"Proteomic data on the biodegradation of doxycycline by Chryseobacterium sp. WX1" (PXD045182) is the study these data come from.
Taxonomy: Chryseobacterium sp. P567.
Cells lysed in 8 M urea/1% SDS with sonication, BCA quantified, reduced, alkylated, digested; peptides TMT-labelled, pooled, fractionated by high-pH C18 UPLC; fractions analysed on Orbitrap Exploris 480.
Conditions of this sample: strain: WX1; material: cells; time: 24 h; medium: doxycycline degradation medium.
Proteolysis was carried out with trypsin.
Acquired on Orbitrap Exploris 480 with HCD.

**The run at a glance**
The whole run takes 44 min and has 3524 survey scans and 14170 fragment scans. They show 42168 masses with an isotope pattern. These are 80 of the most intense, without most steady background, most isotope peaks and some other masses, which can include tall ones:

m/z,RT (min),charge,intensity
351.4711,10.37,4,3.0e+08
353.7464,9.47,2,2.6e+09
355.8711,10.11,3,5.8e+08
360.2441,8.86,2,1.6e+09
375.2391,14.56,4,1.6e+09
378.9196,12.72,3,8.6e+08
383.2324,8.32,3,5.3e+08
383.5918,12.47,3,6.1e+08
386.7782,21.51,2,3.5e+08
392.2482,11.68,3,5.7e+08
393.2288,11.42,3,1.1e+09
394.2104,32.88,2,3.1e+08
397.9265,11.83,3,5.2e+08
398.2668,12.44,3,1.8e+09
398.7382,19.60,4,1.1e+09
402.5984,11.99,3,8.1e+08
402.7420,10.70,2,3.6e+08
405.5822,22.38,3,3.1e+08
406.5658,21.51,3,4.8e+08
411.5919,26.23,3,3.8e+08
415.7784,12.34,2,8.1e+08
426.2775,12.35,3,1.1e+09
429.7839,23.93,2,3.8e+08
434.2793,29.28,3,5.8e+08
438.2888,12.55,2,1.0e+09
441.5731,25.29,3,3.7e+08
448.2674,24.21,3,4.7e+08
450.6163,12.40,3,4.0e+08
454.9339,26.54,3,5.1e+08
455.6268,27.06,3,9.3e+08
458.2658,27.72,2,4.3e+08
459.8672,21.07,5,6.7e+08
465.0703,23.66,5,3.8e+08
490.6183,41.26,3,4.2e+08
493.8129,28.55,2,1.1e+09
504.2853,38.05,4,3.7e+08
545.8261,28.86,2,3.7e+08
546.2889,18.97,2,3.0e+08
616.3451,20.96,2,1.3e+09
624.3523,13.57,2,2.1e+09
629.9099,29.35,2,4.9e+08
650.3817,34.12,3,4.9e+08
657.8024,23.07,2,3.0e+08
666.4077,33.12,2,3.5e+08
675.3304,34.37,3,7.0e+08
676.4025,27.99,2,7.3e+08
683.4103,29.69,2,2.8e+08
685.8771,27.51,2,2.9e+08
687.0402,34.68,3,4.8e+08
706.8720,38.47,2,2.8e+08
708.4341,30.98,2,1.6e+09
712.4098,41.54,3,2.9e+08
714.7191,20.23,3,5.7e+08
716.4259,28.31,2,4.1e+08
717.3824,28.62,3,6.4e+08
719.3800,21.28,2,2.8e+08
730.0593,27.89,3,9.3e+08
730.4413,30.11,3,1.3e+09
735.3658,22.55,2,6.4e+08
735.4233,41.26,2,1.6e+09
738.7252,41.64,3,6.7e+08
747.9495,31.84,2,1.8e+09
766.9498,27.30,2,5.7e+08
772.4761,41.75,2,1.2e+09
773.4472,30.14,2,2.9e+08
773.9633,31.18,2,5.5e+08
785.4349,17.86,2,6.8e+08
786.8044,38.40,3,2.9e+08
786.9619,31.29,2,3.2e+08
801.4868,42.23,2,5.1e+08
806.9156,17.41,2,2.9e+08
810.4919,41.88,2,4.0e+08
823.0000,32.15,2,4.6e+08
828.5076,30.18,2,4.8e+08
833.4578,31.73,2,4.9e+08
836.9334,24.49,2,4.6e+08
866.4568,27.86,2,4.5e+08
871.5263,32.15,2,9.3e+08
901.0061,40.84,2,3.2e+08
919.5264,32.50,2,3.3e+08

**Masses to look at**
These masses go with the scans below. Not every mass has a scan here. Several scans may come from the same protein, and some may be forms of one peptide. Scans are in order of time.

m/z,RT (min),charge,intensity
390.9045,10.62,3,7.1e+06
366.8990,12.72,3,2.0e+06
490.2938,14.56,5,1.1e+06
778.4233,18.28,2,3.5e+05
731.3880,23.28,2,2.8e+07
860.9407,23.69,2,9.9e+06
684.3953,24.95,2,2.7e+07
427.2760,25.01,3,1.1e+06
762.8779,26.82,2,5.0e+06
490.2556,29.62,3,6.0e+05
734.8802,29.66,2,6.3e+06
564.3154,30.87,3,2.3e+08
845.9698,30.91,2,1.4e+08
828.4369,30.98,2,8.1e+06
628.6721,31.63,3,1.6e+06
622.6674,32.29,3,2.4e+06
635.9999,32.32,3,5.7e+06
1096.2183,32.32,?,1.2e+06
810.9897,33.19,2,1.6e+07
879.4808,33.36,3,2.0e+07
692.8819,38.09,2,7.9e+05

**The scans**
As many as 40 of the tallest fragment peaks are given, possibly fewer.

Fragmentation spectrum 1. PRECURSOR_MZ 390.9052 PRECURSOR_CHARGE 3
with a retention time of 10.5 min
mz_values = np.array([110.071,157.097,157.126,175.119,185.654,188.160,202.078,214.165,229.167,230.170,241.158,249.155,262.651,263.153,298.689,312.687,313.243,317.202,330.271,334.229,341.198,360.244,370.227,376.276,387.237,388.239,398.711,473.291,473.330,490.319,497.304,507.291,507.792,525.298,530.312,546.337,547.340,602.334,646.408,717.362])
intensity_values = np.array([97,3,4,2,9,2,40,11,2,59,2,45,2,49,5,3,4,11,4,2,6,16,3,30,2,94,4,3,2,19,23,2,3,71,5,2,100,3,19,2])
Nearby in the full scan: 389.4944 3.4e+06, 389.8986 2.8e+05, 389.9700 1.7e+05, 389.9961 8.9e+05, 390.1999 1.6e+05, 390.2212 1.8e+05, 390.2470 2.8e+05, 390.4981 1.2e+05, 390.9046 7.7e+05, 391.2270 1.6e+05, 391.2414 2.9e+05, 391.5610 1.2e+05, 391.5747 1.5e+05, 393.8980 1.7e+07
Identified fragments: 376.276 (y1), 490.319 (y2), 547.340 (y3), 646.408 (y4), 317.202 (b1), 388.239 (b2), 525.298 (b3), 263.153 (b3^2), 312.687 (b4^2), 341.198 (b5^2), 473.291 (y2-NH3), 530.312 (y3-NH3), 370.227 (b2-H2O), 507.291 (b3-H2O), 360.244 (a2), 497.304 (a3), 157.097 (int VG), 110.071 (imm. H), 230.170 (intact tag)
Sequences that fit: {"[TMT6plex]-SAHVGNK[TMT6plex]": "95%"}
Source protein: KpsF/GutQ family sugar-phosphate isomerase (EG352_04755, A0AAD0YU15, Chryseobacterium indologenes)

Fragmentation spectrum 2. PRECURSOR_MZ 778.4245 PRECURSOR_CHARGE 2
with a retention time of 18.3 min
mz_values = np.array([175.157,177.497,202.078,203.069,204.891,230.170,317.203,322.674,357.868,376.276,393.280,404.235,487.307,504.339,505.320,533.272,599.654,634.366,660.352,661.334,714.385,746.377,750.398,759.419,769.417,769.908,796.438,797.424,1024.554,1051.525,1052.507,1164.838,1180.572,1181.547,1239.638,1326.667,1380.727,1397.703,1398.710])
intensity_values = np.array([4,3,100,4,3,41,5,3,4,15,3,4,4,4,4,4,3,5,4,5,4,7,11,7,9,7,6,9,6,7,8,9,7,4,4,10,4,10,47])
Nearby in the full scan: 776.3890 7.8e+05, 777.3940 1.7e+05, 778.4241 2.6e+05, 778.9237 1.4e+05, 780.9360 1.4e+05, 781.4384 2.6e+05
Identified fragments: 376.276 (y1), 505.320 (y2), 634.366 (y3), 797.424 (y4), 1024.554 (y7), 1239.638 (y9), 317.203 (b1), 404.235 (b2), 660.352 (b5), 759.419 (b6), 1051.525 (b8), 1180.572 (b9), 487.307 (y2-H2O), 769.417 (precursor-H2O^2), 769.908 (precursor-NH3^2), 230.170 (intact tag)
Sequences that fit: {"[TMT6plex]-SSQGAVYEQ[Deamidated]K[TMT6plex]": "98%"}
Source protein: Protein translocase subunit SecA (secA, A0A411DSH7, Chryseobacterium indologenes)

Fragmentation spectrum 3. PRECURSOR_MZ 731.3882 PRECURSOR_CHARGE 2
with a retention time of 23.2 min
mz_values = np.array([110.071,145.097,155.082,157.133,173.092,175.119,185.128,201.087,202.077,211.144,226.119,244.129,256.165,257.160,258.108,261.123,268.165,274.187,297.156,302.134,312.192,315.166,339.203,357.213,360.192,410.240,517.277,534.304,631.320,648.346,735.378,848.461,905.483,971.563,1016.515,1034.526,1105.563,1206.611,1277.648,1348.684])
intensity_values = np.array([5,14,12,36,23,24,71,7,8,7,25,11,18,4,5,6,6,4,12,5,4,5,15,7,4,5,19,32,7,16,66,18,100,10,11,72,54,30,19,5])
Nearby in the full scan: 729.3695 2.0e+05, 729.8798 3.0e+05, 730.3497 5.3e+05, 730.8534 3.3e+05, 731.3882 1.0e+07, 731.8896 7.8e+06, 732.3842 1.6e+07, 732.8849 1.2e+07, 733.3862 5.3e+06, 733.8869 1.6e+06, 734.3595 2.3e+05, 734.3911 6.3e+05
Identified fragments: 175.119 (y1), 274.187 (y2), 534.304 (y4), 648.346 (y5), 735.378 (y6), 848.461 (y7), 905.483 (y8), 1034.526 (y9), 1105.563 (y10), 1206.611 (y11), 1277.648 (y12), 1348.684 (y13), 185.128 (b2), 256.165 (b3), 357.213 (b4), 257.160 (y2-NH3), 517.277 (y4-NH3), 631.320 (y5-NH3), 1016.515 (y9-H2O), 339.203 (b4-H2O), 410.240 (b5-H2O), 157.133 (a2), 145.097 (int AT-CO), 155.082 (int AT-H2O), 173.092 (int AT), 201.087 (int AE), 226.119 (int AAT-H2O), 244.129 (int AAT), 258.108 (int AEG), 261.123 (int PY), 297.156 (int ISN-H2O), 302.134 (int TAE), 315.166 (int ISN), 360.192 (int PYV)
Sequences that fit: {"LAATAEGISNPYVR": "99%"}
Source protein: Dihydrodipicolinate synthase family protein (EU348_07825, A0A411DL42, Chryseobacterium indologenes)

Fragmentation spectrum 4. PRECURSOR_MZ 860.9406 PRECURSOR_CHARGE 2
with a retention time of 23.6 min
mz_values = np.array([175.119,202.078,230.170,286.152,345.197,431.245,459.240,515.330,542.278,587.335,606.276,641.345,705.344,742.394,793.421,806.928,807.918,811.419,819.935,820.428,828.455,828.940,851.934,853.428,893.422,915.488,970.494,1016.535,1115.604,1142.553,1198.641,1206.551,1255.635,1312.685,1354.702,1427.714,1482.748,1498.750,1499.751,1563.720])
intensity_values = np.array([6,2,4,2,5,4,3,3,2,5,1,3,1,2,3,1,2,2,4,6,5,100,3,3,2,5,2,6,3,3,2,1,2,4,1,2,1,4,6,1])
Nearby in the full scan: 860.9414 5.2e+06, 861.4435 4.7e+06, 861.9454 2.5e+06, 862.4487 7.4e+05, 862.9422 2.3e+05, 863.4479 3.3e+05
Identified fragments: 175.119 (y1), 515.330 (y4), 828.455 (y7), 915.488 (y8), 1016.535 (y9), 1115.604 (y10), 345.197 (b1), 459.240 (b2), 606.276 (b3), 705.344 (b4), 893.422 (b6), 1206.551 (b9), 286.152 (y2-NH3), 1198.641 (y11-CH4SO), 1312.685 (y12-CH4SO), 542.278 (b3-CH4SO), 641.345 (b4-CH4SO), 742.394 (b5-CH4SO), 1142.553 (b9-CH4SO), 1255.635 (b10-CH4SO), 1354.702 (b11-CH4SO), 431.245 (a2), 828.940 (precursor-CH4SO^2), 851.934 (precursor-H2O^2), 230.170 (intact tag)
Sequences that fit: {"[TMT6plex]-DNM[Oxidation]VTSPSELVQR": "99%"}
Source protein: Protein translocase subunit SecA (secA, A0A411DSH7, Chryseobacterium indologenes)

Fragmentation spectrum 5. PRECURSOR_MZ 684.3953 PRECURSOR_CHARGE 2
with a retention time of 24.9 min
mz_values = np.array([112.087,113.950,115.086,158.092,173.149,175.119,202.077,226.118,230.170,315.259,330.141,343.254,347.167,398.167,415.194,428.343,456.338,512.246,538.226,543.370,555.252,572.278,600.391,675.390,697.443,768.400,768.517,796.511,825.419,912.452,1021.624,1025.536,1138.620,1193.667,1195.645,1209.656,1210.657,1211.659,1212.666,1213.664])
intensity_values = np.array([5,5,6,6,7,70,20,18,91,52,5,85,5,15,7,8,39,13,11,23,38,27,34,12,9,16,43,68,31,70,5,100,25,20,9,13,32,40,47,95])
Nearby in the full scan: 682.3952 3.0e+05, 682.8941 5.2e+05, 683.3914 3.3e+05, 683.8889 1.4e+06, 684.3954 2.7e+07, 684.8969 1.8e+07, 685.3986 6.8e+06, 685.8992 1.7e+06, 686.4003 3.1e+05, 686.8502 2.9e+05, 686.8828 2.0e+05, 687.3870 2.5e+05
Identified fragments: 175.119 (y1), 347.167 (y3), 572.278 (y5), 768.400 (y7), 825.419 (y8), 912.452 (y9), 1025.536 (y10), 343.254 (b1), 456.338 (b2), 543.370 (b3), 600.391 (b4), 697.443 (b5), 796.511 (b6), 1021.624 (b8), 1193.667 (b10), 158.092 (y1-NH3), 330.141 (y3-NH3), 555.252 (y5-NH3), 315.259 (a1), 428.343 (a2), 768.517 (a6), 675.390 (precursor-H2O^2), 226.118 (int PQ), 398.167 (int PQGD), 112.087 (imm. R-NH3), 230.170 (intact tag)
Sequences that fit: {"[TMT6plex]-IISGPVPQGDR": "99%"}
Source protein: Protein translocase subunit SecA (secA, A0A411DSH7, Chryseobacterium indologenes)

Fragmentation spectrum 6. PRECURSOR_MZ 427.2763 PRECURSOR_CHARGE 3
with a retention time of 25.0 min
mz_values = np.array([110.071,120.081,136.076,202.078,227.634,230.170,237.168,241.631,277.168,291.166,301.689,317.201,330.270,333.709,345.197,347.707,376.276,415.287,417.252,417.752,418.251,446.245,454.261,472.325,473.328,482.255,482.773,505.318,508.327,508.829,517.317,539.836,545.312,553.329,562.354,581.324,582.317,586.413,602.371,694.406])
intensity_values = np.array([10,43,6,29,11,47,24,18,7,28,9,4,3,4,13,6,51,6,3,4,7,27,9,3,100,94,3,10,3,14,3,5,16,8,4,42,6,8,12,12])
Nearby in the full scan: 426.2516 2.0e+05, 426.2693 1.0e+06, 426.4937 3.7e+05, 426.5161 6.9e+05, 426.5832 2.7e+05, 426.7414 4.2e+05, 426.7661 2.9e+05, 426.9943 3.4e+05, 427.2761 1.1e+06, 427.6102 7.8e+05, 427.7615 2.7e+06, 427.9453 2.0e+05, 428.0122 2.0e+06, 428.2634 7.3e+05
Identified fragments: 376.276 (y1), 473.328 (y2), 237.168 (y2^2), 586.413 (y3), 345.197 (b1), 482.255 (b2), 241.631 (b2^2), 581.324 (b3), 291.166 (b3^2), 694.406 (b4), 347.707 (b4^2), 317.201 (a1), 454.261 (a2), 553.329 (a3), 110.071 (imm. H), 230.170 (intact tag)
Sequences that fit: {"[TMT6plex]-DHVLLPK[TMT6plex]": "98%"}
Source protein: Aminotransferase class I and II (EU348_15475, A0A411DQ96, Chryseobacterium indologenes)

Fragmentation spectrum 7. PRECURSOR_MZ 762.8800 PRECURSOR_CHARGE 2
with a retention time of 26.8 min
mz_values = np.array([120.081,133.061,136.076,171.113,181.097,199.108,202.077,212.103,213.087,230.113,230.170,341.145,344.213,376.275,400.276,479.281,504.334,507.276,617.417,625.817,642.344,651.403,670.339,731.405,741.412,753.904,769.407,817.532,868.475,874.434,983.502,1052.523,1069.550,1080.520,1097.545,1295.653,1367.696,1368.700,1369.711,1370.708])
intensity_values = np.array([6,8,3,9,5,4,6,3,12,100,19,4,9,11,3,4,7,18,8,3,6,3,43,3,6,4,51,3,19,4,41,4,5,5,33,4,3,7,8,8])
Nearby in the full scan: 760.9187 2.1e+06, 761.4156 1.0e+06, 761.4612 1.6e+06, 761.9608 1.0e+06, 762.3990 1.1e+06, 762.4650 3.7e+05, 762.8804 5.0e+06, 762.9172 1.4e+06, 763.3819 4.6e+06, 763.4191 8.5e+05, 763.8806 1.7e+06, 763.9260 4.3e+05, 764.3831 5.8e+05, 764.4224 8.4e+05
Identified fragments: 133.061 (y1), 230.113 (y2), 344.213 (b1), 507.276 (b2), 670.339 (b3), 769.407 (b4), 868.475 (b5), 983.502 (b6), 1097.545 (b7), 1295.653 (b9), 212.103 (y2-H2O), 213.087 (y2-NH3), 1080.520 (b7-NH3), 479.281 (a2), 642.344 (a3), 741.412 (a4), 1069.550 (a7), 171.113 (int PT-CO), 181.097 (int PT-H2O), 199.108 (int PT), 136.076 (imm. Y), 230.170 (intact tag)
Sequences that fit: {"[TMT6plex]-NYYVVDNPTPN": "99%"}
Source protein: Uncharacterized protein (EU348_09130, A0A411DLX2, Chryseobacterium indologenes)

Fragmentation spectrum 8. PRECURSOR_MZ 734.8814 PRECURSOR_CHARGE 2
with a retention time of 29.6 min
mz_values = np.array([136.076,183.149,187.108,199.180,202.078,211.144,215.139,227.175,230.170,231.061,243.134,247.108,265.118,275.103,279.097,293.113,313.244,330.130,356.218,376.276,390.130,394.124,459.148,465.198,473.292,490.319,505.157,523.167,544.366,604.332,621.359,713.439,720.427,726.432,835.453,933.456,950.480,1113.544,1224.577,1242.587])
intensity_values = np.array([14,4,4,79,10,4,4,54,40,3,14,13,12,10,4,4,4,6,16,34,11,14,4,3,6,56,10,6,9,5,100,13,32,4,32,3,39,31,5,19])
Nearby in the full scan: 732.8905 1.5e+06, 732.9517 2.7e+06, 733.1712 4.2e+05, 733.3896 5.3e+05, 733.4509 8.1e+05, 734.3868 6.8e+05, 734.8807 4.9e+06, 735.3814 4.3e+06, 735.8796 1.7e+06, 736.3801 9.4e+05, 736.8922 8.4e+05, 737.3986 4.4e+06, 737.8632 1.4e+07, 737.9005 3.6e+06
Identified fragments: 376.276 (y1), 490.319 (y2), 621.359 (y3), 720.427 (y4), 835.453 (y5), 950.480 (y6), 1113.544 (y7), 1242.587 (y8), 227.175 (b2), 356.218 (b3), 473.292 (y2-NH3), 604.332 (y3-NH3), 933.456 (y6-NH3), 1224.577 (y8-H2O), 199.180 (a2), 215.139 (int LE-CO), 231.061 (int DD), 243.134 (int LE), 265.118 (int EY-CO), 275.103 (int EY-H2O), 279.097 (int YD), 293.113 (int EY), 330.130 (int DDV), 394.124 (int YDD), 523.167 (int EYDD), 136.076 (imm. Y), 230.170 (intact tag)
Sequences that fit: {"LLEYDDVMNK[TMT6plex]": "99%"}
Source protein: Protein translocase subunit SecA (secA, A0A411DSH7, Chryseobacterium indologenes)

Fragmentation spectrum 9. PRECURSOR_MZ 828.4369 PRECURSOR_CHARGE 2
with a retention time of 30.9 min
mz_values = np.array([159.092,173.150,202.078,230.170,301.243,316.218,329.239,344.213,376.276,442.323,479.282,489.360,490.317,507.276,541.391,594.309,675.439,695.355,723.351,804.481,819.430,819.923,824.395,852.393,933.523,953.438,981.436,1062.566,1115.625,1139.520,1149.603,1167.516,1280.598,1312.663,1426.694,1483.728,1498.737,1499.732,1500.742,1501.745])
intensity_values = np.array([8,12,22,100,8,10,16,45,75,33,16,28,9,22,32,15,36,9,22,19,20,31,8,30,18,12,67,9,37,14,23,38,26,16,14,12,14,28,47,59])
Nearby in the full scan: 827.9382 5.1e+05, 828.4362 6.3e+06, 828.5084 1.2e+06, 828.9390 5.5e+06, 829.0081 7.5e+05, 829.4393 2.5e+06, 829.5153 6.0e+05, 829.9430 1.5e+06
Identified fragments: 376.276 (y1), 489.360 (y2), 675.439 (y3), 804.481 (y4), 933.523 (y5), 1062.566 (y6), 1149.603 (y7), 1312.663 (y8), 344.213 (b1), 507.276 (b2), 594.309 (b3), 723.351 (b4), 852.393 (b5), 981.436 (b6), 1167.516 (b7), 1280.598 (b8), 316.218 (a1), 479.282 (a2), 695.355 (a4), 824.395 (a5), 953.438 (a6), 1139.520 (a7), 819.430 (precursor-H2O^2), 819.923 (precursor-NH3^2), 159.092 (imm. W), 230.170 (intact tag)
Sequences that fit: {"[TMT6plex]-NYSEEEWIK[TMT6plex]": "99%"}
Source protein: Arsenate reductase (Glutaredoxin) (EG352_06315, A0A1Z3W200, Chryseobacterium indologenes)

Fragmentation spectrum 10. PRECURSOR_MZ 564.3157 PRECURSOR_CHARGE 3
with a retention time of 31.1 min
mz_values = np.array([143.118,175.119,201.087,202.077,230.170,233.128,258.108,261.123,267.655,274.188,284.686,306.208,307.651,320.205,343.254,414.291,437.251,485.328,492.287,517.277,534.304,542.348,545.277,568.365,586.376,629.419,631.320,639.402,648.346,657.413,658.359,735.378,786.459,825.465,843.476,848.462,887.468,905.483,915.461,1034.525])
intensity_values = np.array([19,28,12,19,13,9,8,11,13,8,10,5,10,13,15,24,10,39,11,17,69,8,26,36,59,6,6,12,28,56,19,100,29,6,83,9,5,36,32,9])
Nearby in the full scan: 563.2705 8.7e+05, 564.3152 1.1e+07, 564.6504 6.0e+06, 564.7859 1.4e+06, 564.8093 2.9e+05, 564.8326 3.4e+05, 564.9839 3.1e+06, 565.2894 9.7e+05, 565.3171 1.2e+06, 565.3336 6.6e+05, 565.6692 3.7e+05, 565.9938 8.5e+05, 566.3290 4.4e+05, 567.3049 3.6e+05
Against scan 3, this peptide measures about 229.16 Da heavier. Shared peaks include scan 3's y1, y2, y4, y5, y6, y7, y8 and y9. Shifted by that mass: scan 3's b2 to 414.291, b3 to 485.328, b4 to 586.376.
Identified fragments: 175.119 (y1), 274.188 (y2), 437.251 (y3), 534.304 (y4), 267.655 (y4^2), 648.346 (y5), 735.378 (y6), 848.462 (y7), 905.483 (y8), 1034.525 (y9), 343.254 (b1), 414.291 (b2), 485.328 (b3), 586.376 (b4), 657.413 (b5), 786.459 (b6), 843.476 (b7), 517.277 (y4-NH3), 631.320 (y5-NH3), 887.468 (y8-H2O), 568.365 (b4-H2O), 639.402 (b5-H2O), 825.465 (b7-H2O), 629.419 (a5), 201.087 (int AE), 233.128 (int PY-CO), 258.108 (int AEG), 261.123 (int PY), 230.170 (intact tag)
Sequences that fit: {"[TMT6plex]-LAATAEGISNPYVR": "99%"}
Source protein: Dihydrodipicolinate synthase family protein (EU348_07825, A0A411DL42, Chryseobacterium indologenes)

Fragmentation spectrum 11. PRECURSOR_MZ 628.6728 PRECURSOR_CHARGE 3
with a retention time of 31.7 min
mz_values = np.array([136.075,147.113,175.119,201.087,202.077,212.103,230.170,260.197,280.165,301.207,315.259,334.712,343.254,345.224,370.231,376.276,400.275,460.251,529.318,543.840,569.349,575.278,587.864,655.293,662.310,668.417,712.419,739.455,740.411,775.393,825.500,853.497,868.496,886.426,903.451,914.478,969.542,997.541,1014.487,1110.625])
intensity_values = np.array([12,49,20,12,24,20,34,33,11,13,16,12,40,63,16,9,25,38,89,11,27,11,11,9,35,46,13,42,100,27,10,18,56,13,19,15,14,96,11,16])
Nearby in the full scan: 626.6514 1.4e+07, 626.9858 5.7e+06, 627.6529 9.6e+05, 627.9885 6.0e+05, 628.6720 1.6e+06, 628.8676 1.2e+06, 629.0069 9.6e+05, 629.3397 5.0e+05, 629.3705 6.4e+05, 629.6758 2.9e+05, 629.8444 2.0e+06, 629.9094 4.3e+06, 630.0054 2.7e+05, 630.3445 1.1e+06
Identified fragments: 175.119 (y1), 345.224 (y3), 460.251 (y4), 575.278 (y5), 662.310 (y6), 775.393 (y7), 903.451 (y8), 301.207 (b1), 400.275 (b2), 529.318 (b3), 740.411 (b5), 853.497 (b6), 886.426 (y8-NH3), 1014.487 (y9-NH3), 712.419 (a5), 825.500 (a6), 212.103 (int PN), 230.170 (intact tag)
Sequences that fit: {"[TMT6plex]-AVEPNIQQLSDDGLR": "99%"}
Source protein: Protein translocase subunit SecA (secA, A0A411DSH7, Chryseobacterium indologenes)

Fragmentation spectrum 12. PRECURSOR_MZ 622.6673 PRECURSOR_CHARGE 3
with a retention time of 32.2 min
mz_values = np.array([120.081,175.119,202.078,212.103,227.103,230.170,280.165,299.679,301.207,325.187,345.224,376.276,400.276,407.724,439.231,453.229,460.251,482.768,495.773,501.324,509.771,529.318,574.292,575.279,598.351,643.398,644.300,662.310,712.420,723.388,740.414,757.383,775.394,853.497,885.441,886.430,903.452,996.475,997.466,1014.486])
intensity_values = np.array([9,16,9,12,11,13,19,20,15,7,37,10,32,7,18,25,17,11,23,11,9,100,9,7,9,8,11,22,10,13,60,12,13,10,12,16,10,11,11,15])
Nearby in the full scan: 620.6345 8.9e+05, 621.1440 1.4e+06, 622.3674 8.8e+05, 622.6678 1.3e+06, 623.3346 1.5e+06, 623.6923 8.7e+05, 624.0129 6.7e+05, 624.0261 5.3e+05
Identified fragments: -
Sequences that fit: no confident match

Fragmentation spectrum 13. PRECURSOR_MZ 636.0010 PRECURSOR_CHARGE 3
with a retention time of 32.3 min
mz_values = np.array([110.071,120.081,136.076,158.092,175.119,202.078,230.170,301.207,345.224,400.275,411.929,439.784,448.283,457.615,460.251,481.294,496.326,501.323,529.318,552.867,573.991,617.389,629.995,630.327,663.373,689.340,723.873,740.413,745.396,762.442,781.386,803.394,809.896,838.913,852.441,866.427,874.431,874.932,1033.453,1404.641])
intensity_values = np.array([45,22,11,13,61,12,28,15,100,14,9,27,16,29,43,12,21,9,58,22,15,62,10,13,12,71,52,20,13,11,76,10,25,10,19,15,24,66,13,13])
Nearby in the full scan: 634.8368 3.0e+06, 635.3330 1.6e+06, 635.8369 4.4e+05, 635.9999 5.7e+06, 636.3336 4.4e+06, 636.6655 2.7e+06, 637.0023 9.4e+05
Relative to scan 11, the neutral mass is about 21.98 Da heavier. Shared peaks include that scan's b1, b2, b3, b5, y1, y3 and y4.
Identified fragments: 175.119 (y1), 345.224 (y3), 460.251 (y4), 689.340 (y12^2), 803.394 (y14^2), 301.207 (b1), 400.275 (b2), 529.318 (b3), 740.413 (b5), 158.092 (y1-NH3), 501.323 (a3), 629.995 (precursor-H2O^3), 630.327 (precursor-NH3^3), 230.170 (intact tag)
Sequences that fit: {"[TMT6plex]-AVEPNIQQLSDDGLR + a sodium ion in place of a proton (+21.982 Da) (site open)": "90%"}
Source protein: Protein translocase subunit SecA (secA, A0A411DSH7, Chryseobacterium indologenes)

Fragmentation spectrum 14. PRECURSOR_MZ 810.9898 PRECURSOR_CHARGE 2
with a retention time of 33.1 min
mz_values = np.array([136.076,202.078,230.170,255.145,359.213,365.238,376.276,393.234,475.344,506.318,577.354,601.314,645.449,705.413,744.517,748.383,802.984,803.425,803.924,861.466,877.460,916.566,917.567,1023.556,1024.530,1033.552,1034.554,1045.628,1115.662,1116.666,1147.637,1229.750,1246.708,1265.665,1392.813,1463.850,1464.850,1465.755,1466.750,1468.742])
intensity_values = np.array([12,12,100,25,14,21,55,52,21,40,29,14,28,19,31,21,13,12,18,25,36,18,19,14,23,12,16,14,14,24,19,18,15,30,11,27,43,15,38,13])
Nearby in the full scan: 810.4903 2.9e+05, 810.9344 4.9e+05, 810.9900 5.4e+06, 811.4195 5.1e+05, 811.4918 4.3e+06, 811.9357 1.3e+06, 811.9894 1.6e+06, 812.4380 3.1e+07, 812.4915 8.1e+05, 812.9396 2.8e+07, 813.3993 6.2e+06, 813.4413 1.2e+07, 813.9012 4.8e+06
Identified fragments: 376.276 (y1), 475.344 (y2), 645.449 (y4), 744.517 (y5), 916.566 (y7), 1115.662 (y9), 393.234 (b1), 506.318 (b2), 577.354 (b3), 705.413 (b4), 877.460 (b6), 1033.552 (b8), 365.238 (a1), 136.076 (imm. Y), 230.170 (intact tag), 917.567 (y7 13C)
Sequences that fit: {"[TMT6plex]-YLAQGDVGLVK[TMT6plex]": "99%"}
Source protein: Glycerol-3-phosphate dehydrogenase/oxidase (EU348_12305, A0A411DNH3, Chryseobacterium indologenes)

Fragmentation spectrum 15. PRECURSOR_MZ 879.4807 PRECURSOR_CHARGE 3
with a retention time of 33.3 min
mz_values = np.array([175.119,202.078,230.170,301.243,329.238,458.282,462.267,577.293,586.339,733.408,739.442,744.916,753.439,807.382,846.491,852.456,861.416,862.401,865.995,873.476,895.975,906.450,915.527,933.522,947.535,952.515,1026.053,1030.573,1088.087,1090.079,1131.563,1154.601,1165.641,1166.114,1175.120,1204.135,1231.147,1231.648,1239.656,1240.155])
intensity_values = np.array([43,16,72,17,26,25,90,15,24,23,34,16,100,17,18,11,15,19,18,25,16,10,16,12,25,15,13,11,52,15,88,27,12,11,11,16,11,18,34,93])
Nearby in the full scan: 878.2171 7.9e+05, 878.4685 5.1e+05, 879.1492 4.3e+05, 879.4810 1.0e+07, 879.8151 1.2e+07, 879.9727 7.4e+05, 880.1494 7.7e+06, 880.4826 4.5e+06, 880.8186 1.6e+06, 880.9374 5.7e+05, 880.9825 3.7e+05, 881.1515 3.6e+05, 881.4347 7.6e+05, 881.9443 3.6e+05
Identified fragments: 175.119 (y1), 462.267 (y4), 577.293 (y5), 807.382 (y7), 906.450 (y8), 1131.563 (y10), 744.916 (y11^2), 852.456 (y13^2), 895.975 (y14^2), 952.515 (y15^2), 1026.053 (y16^2), 1090.079 (y17^2), 1154.601 (y18^2), 329.238 (b1), 458.282 (b2), 586.339 (b3), 733.408 (b4), 846.491 (b5), 933.522 (b6), 753.439 (b9^2), 865.995 (b11^2), 915.527 (b12^2), 1030.573 (b14^2), 1088.087 (b15^2), 1175.120 (b17^2), 1166.114 (b17-H2O^2), 301.243 (a1), 873.476 (precursor-H2O^3), 230.170 (intact tag)
Sequences that fit: {"[TMT6plex]-VEQFLSSQK[TMT6plex]PQVTEDSSIR": "99%"}
Source protein: a variant or close relative of KpsF/GutQ family sugar-phosphate isomerase (EG352_04755, A0AAD0YU15, Chryseobacterium indologenes)

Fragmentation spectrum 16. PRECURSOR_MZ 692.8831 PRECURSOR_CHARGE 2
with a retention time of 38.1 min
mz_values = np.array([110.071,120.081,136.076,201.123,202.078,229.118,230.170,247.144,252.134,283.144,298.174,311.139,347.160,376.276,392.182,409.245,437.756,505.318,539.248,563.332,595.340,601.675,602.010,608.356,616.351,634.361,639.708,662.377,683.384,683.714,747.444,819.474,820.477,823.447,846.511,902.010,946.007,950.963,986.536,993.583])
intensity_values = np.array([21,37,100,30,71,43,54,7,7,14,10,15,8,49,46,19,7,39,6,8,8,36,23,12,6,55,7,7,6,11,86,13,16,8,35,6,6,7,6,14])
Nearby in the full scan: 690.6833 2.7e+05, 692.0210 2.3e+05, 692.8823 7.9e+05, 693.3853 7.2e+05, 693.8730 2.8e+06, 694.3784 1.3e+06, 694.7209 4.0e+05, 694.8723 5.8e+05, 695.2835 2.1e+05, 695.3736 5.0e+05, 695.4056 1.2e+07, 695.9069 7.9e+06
Identified fragments: 376.276 (y1), 505.318 (y2), 634.361 (y3), 747.444 (y4), 846.511 (y5), 993.583 (y6), 229.118 (b2), 392.182 (b3), 539.248 (b4), 616.351 (y3-H2O), 201.123 (a2), 247.144 (int FV), 283.144 (int YF-CO), 311.139 (int YF), 120.081 (imm. F), 136.076 (imm. Y), 230.170 (intact tag)
Sequences that fit: {"DLYFVIEEK[TMT6plex]": "99%"}
Source protein: Protein translocase subunit SecA (secA, A0A411DSH7, Chryseobacterium indologenes)

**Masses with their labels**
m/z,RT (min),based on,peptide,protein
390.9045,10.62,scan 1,[TMT6plex]-SAHVGNK[TMT6plex],KpsF/GutQ family sugar-phosphate isomerase (A0AAD0YU15)
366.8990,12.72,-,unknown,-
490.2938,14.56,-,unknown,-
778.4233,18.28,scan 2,[TMT6plex]-SSQGAVYEQ[Deamidated]K[TMT6plex],secA
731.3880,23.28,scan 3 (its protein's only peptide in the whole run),LAATAEGISNPYVR,Dihydrodipicolinate synthase family protein (A0A411DL42) (rests on one peptide)
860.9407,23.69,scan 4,[TMT6plex]-DNM[Oxidation]VTSPSELVQR,secA
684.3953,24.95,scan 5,[TMT6plex]-IISGPVPQGDR,secA
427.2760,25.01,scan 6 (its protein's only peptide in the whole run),[TMT6plex]-DHVLLPK[TMT6plex],Aminotransferase class I and II (A0A411DQ96) (rests on one peptide)
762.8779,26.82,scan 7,[TMT6plex]-NYYVVDNPTPN,Uncharacterized protein (A0A411DLX2)
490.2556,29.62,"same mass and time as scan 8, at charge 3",LLEYDDVMNK[TMT6plex],secA
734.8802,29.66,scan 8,LLEYDDVMNK[TMT6plex],secA
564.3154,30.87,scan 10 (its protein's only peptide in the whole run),[TMT6plex]-LAATAEGISNPYVR,Dihydrodipicolinate synthase family protein (A0A411DL42) (rests on one peptide)
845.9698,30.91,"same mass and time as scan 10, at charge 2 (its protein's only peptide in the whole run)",[TMT6plex]-LAATAEGISNPYVR,Dihydrodipicolinate synthase family protein (A0A411DL42) (rests on one peptide)
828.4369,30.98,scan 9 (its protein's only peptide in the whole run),[TMT6plex]-NYSEEEWIK[TMT6plex],Arsenate reductase (Glutaredoxin) (A0A1Z3W200) (rests on one peptide)
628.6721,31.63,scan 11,[TMT6plex]-AVEPNIQQLSDDGLR,secA
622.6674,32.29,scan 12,unknown,-
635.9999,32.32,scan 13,"[TMT6plex]-AVEPNIQQLSDDGLR plus a sodium ion in place of a proton (+21.982 Da), site not determined",secA
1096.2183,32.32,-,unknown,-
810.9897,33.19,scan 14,[TMT6plex]-YLAQGDVGLVK[TMT6plex],Glycerol-3-phosphate dehydrogenase/oxidase (A0A411DNH3)
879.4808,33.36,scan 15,[TMT6plex]-VEQFLSSQK[TMT6plex]PQVTEDSSIR,a variant or close relative of KpsF/GutQ family sugar-phosphate isomerase (A0AAD0YU15)
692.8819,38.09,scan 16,DLYFVIEEK[TMT6plex],secA

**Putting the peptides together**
- Scans 1 and 15: 2 peptides of KpsF/GutQ family sugar-phosphate isomerase (EG352_04755, A0AAD0YU15, Chryseobacterium indologenes) or of its close relatives.
- Scans 2, 4, 5, 8, 11, 13 and 16: 6 peptides of Protein translocase subunit SecA (secA, A0A411DSH7, Chryseobacterium indologenes). These scans cover residues 32-46, 281-293, 316-326, 417-425, 798-807 and 979-988 of its 1024 residues.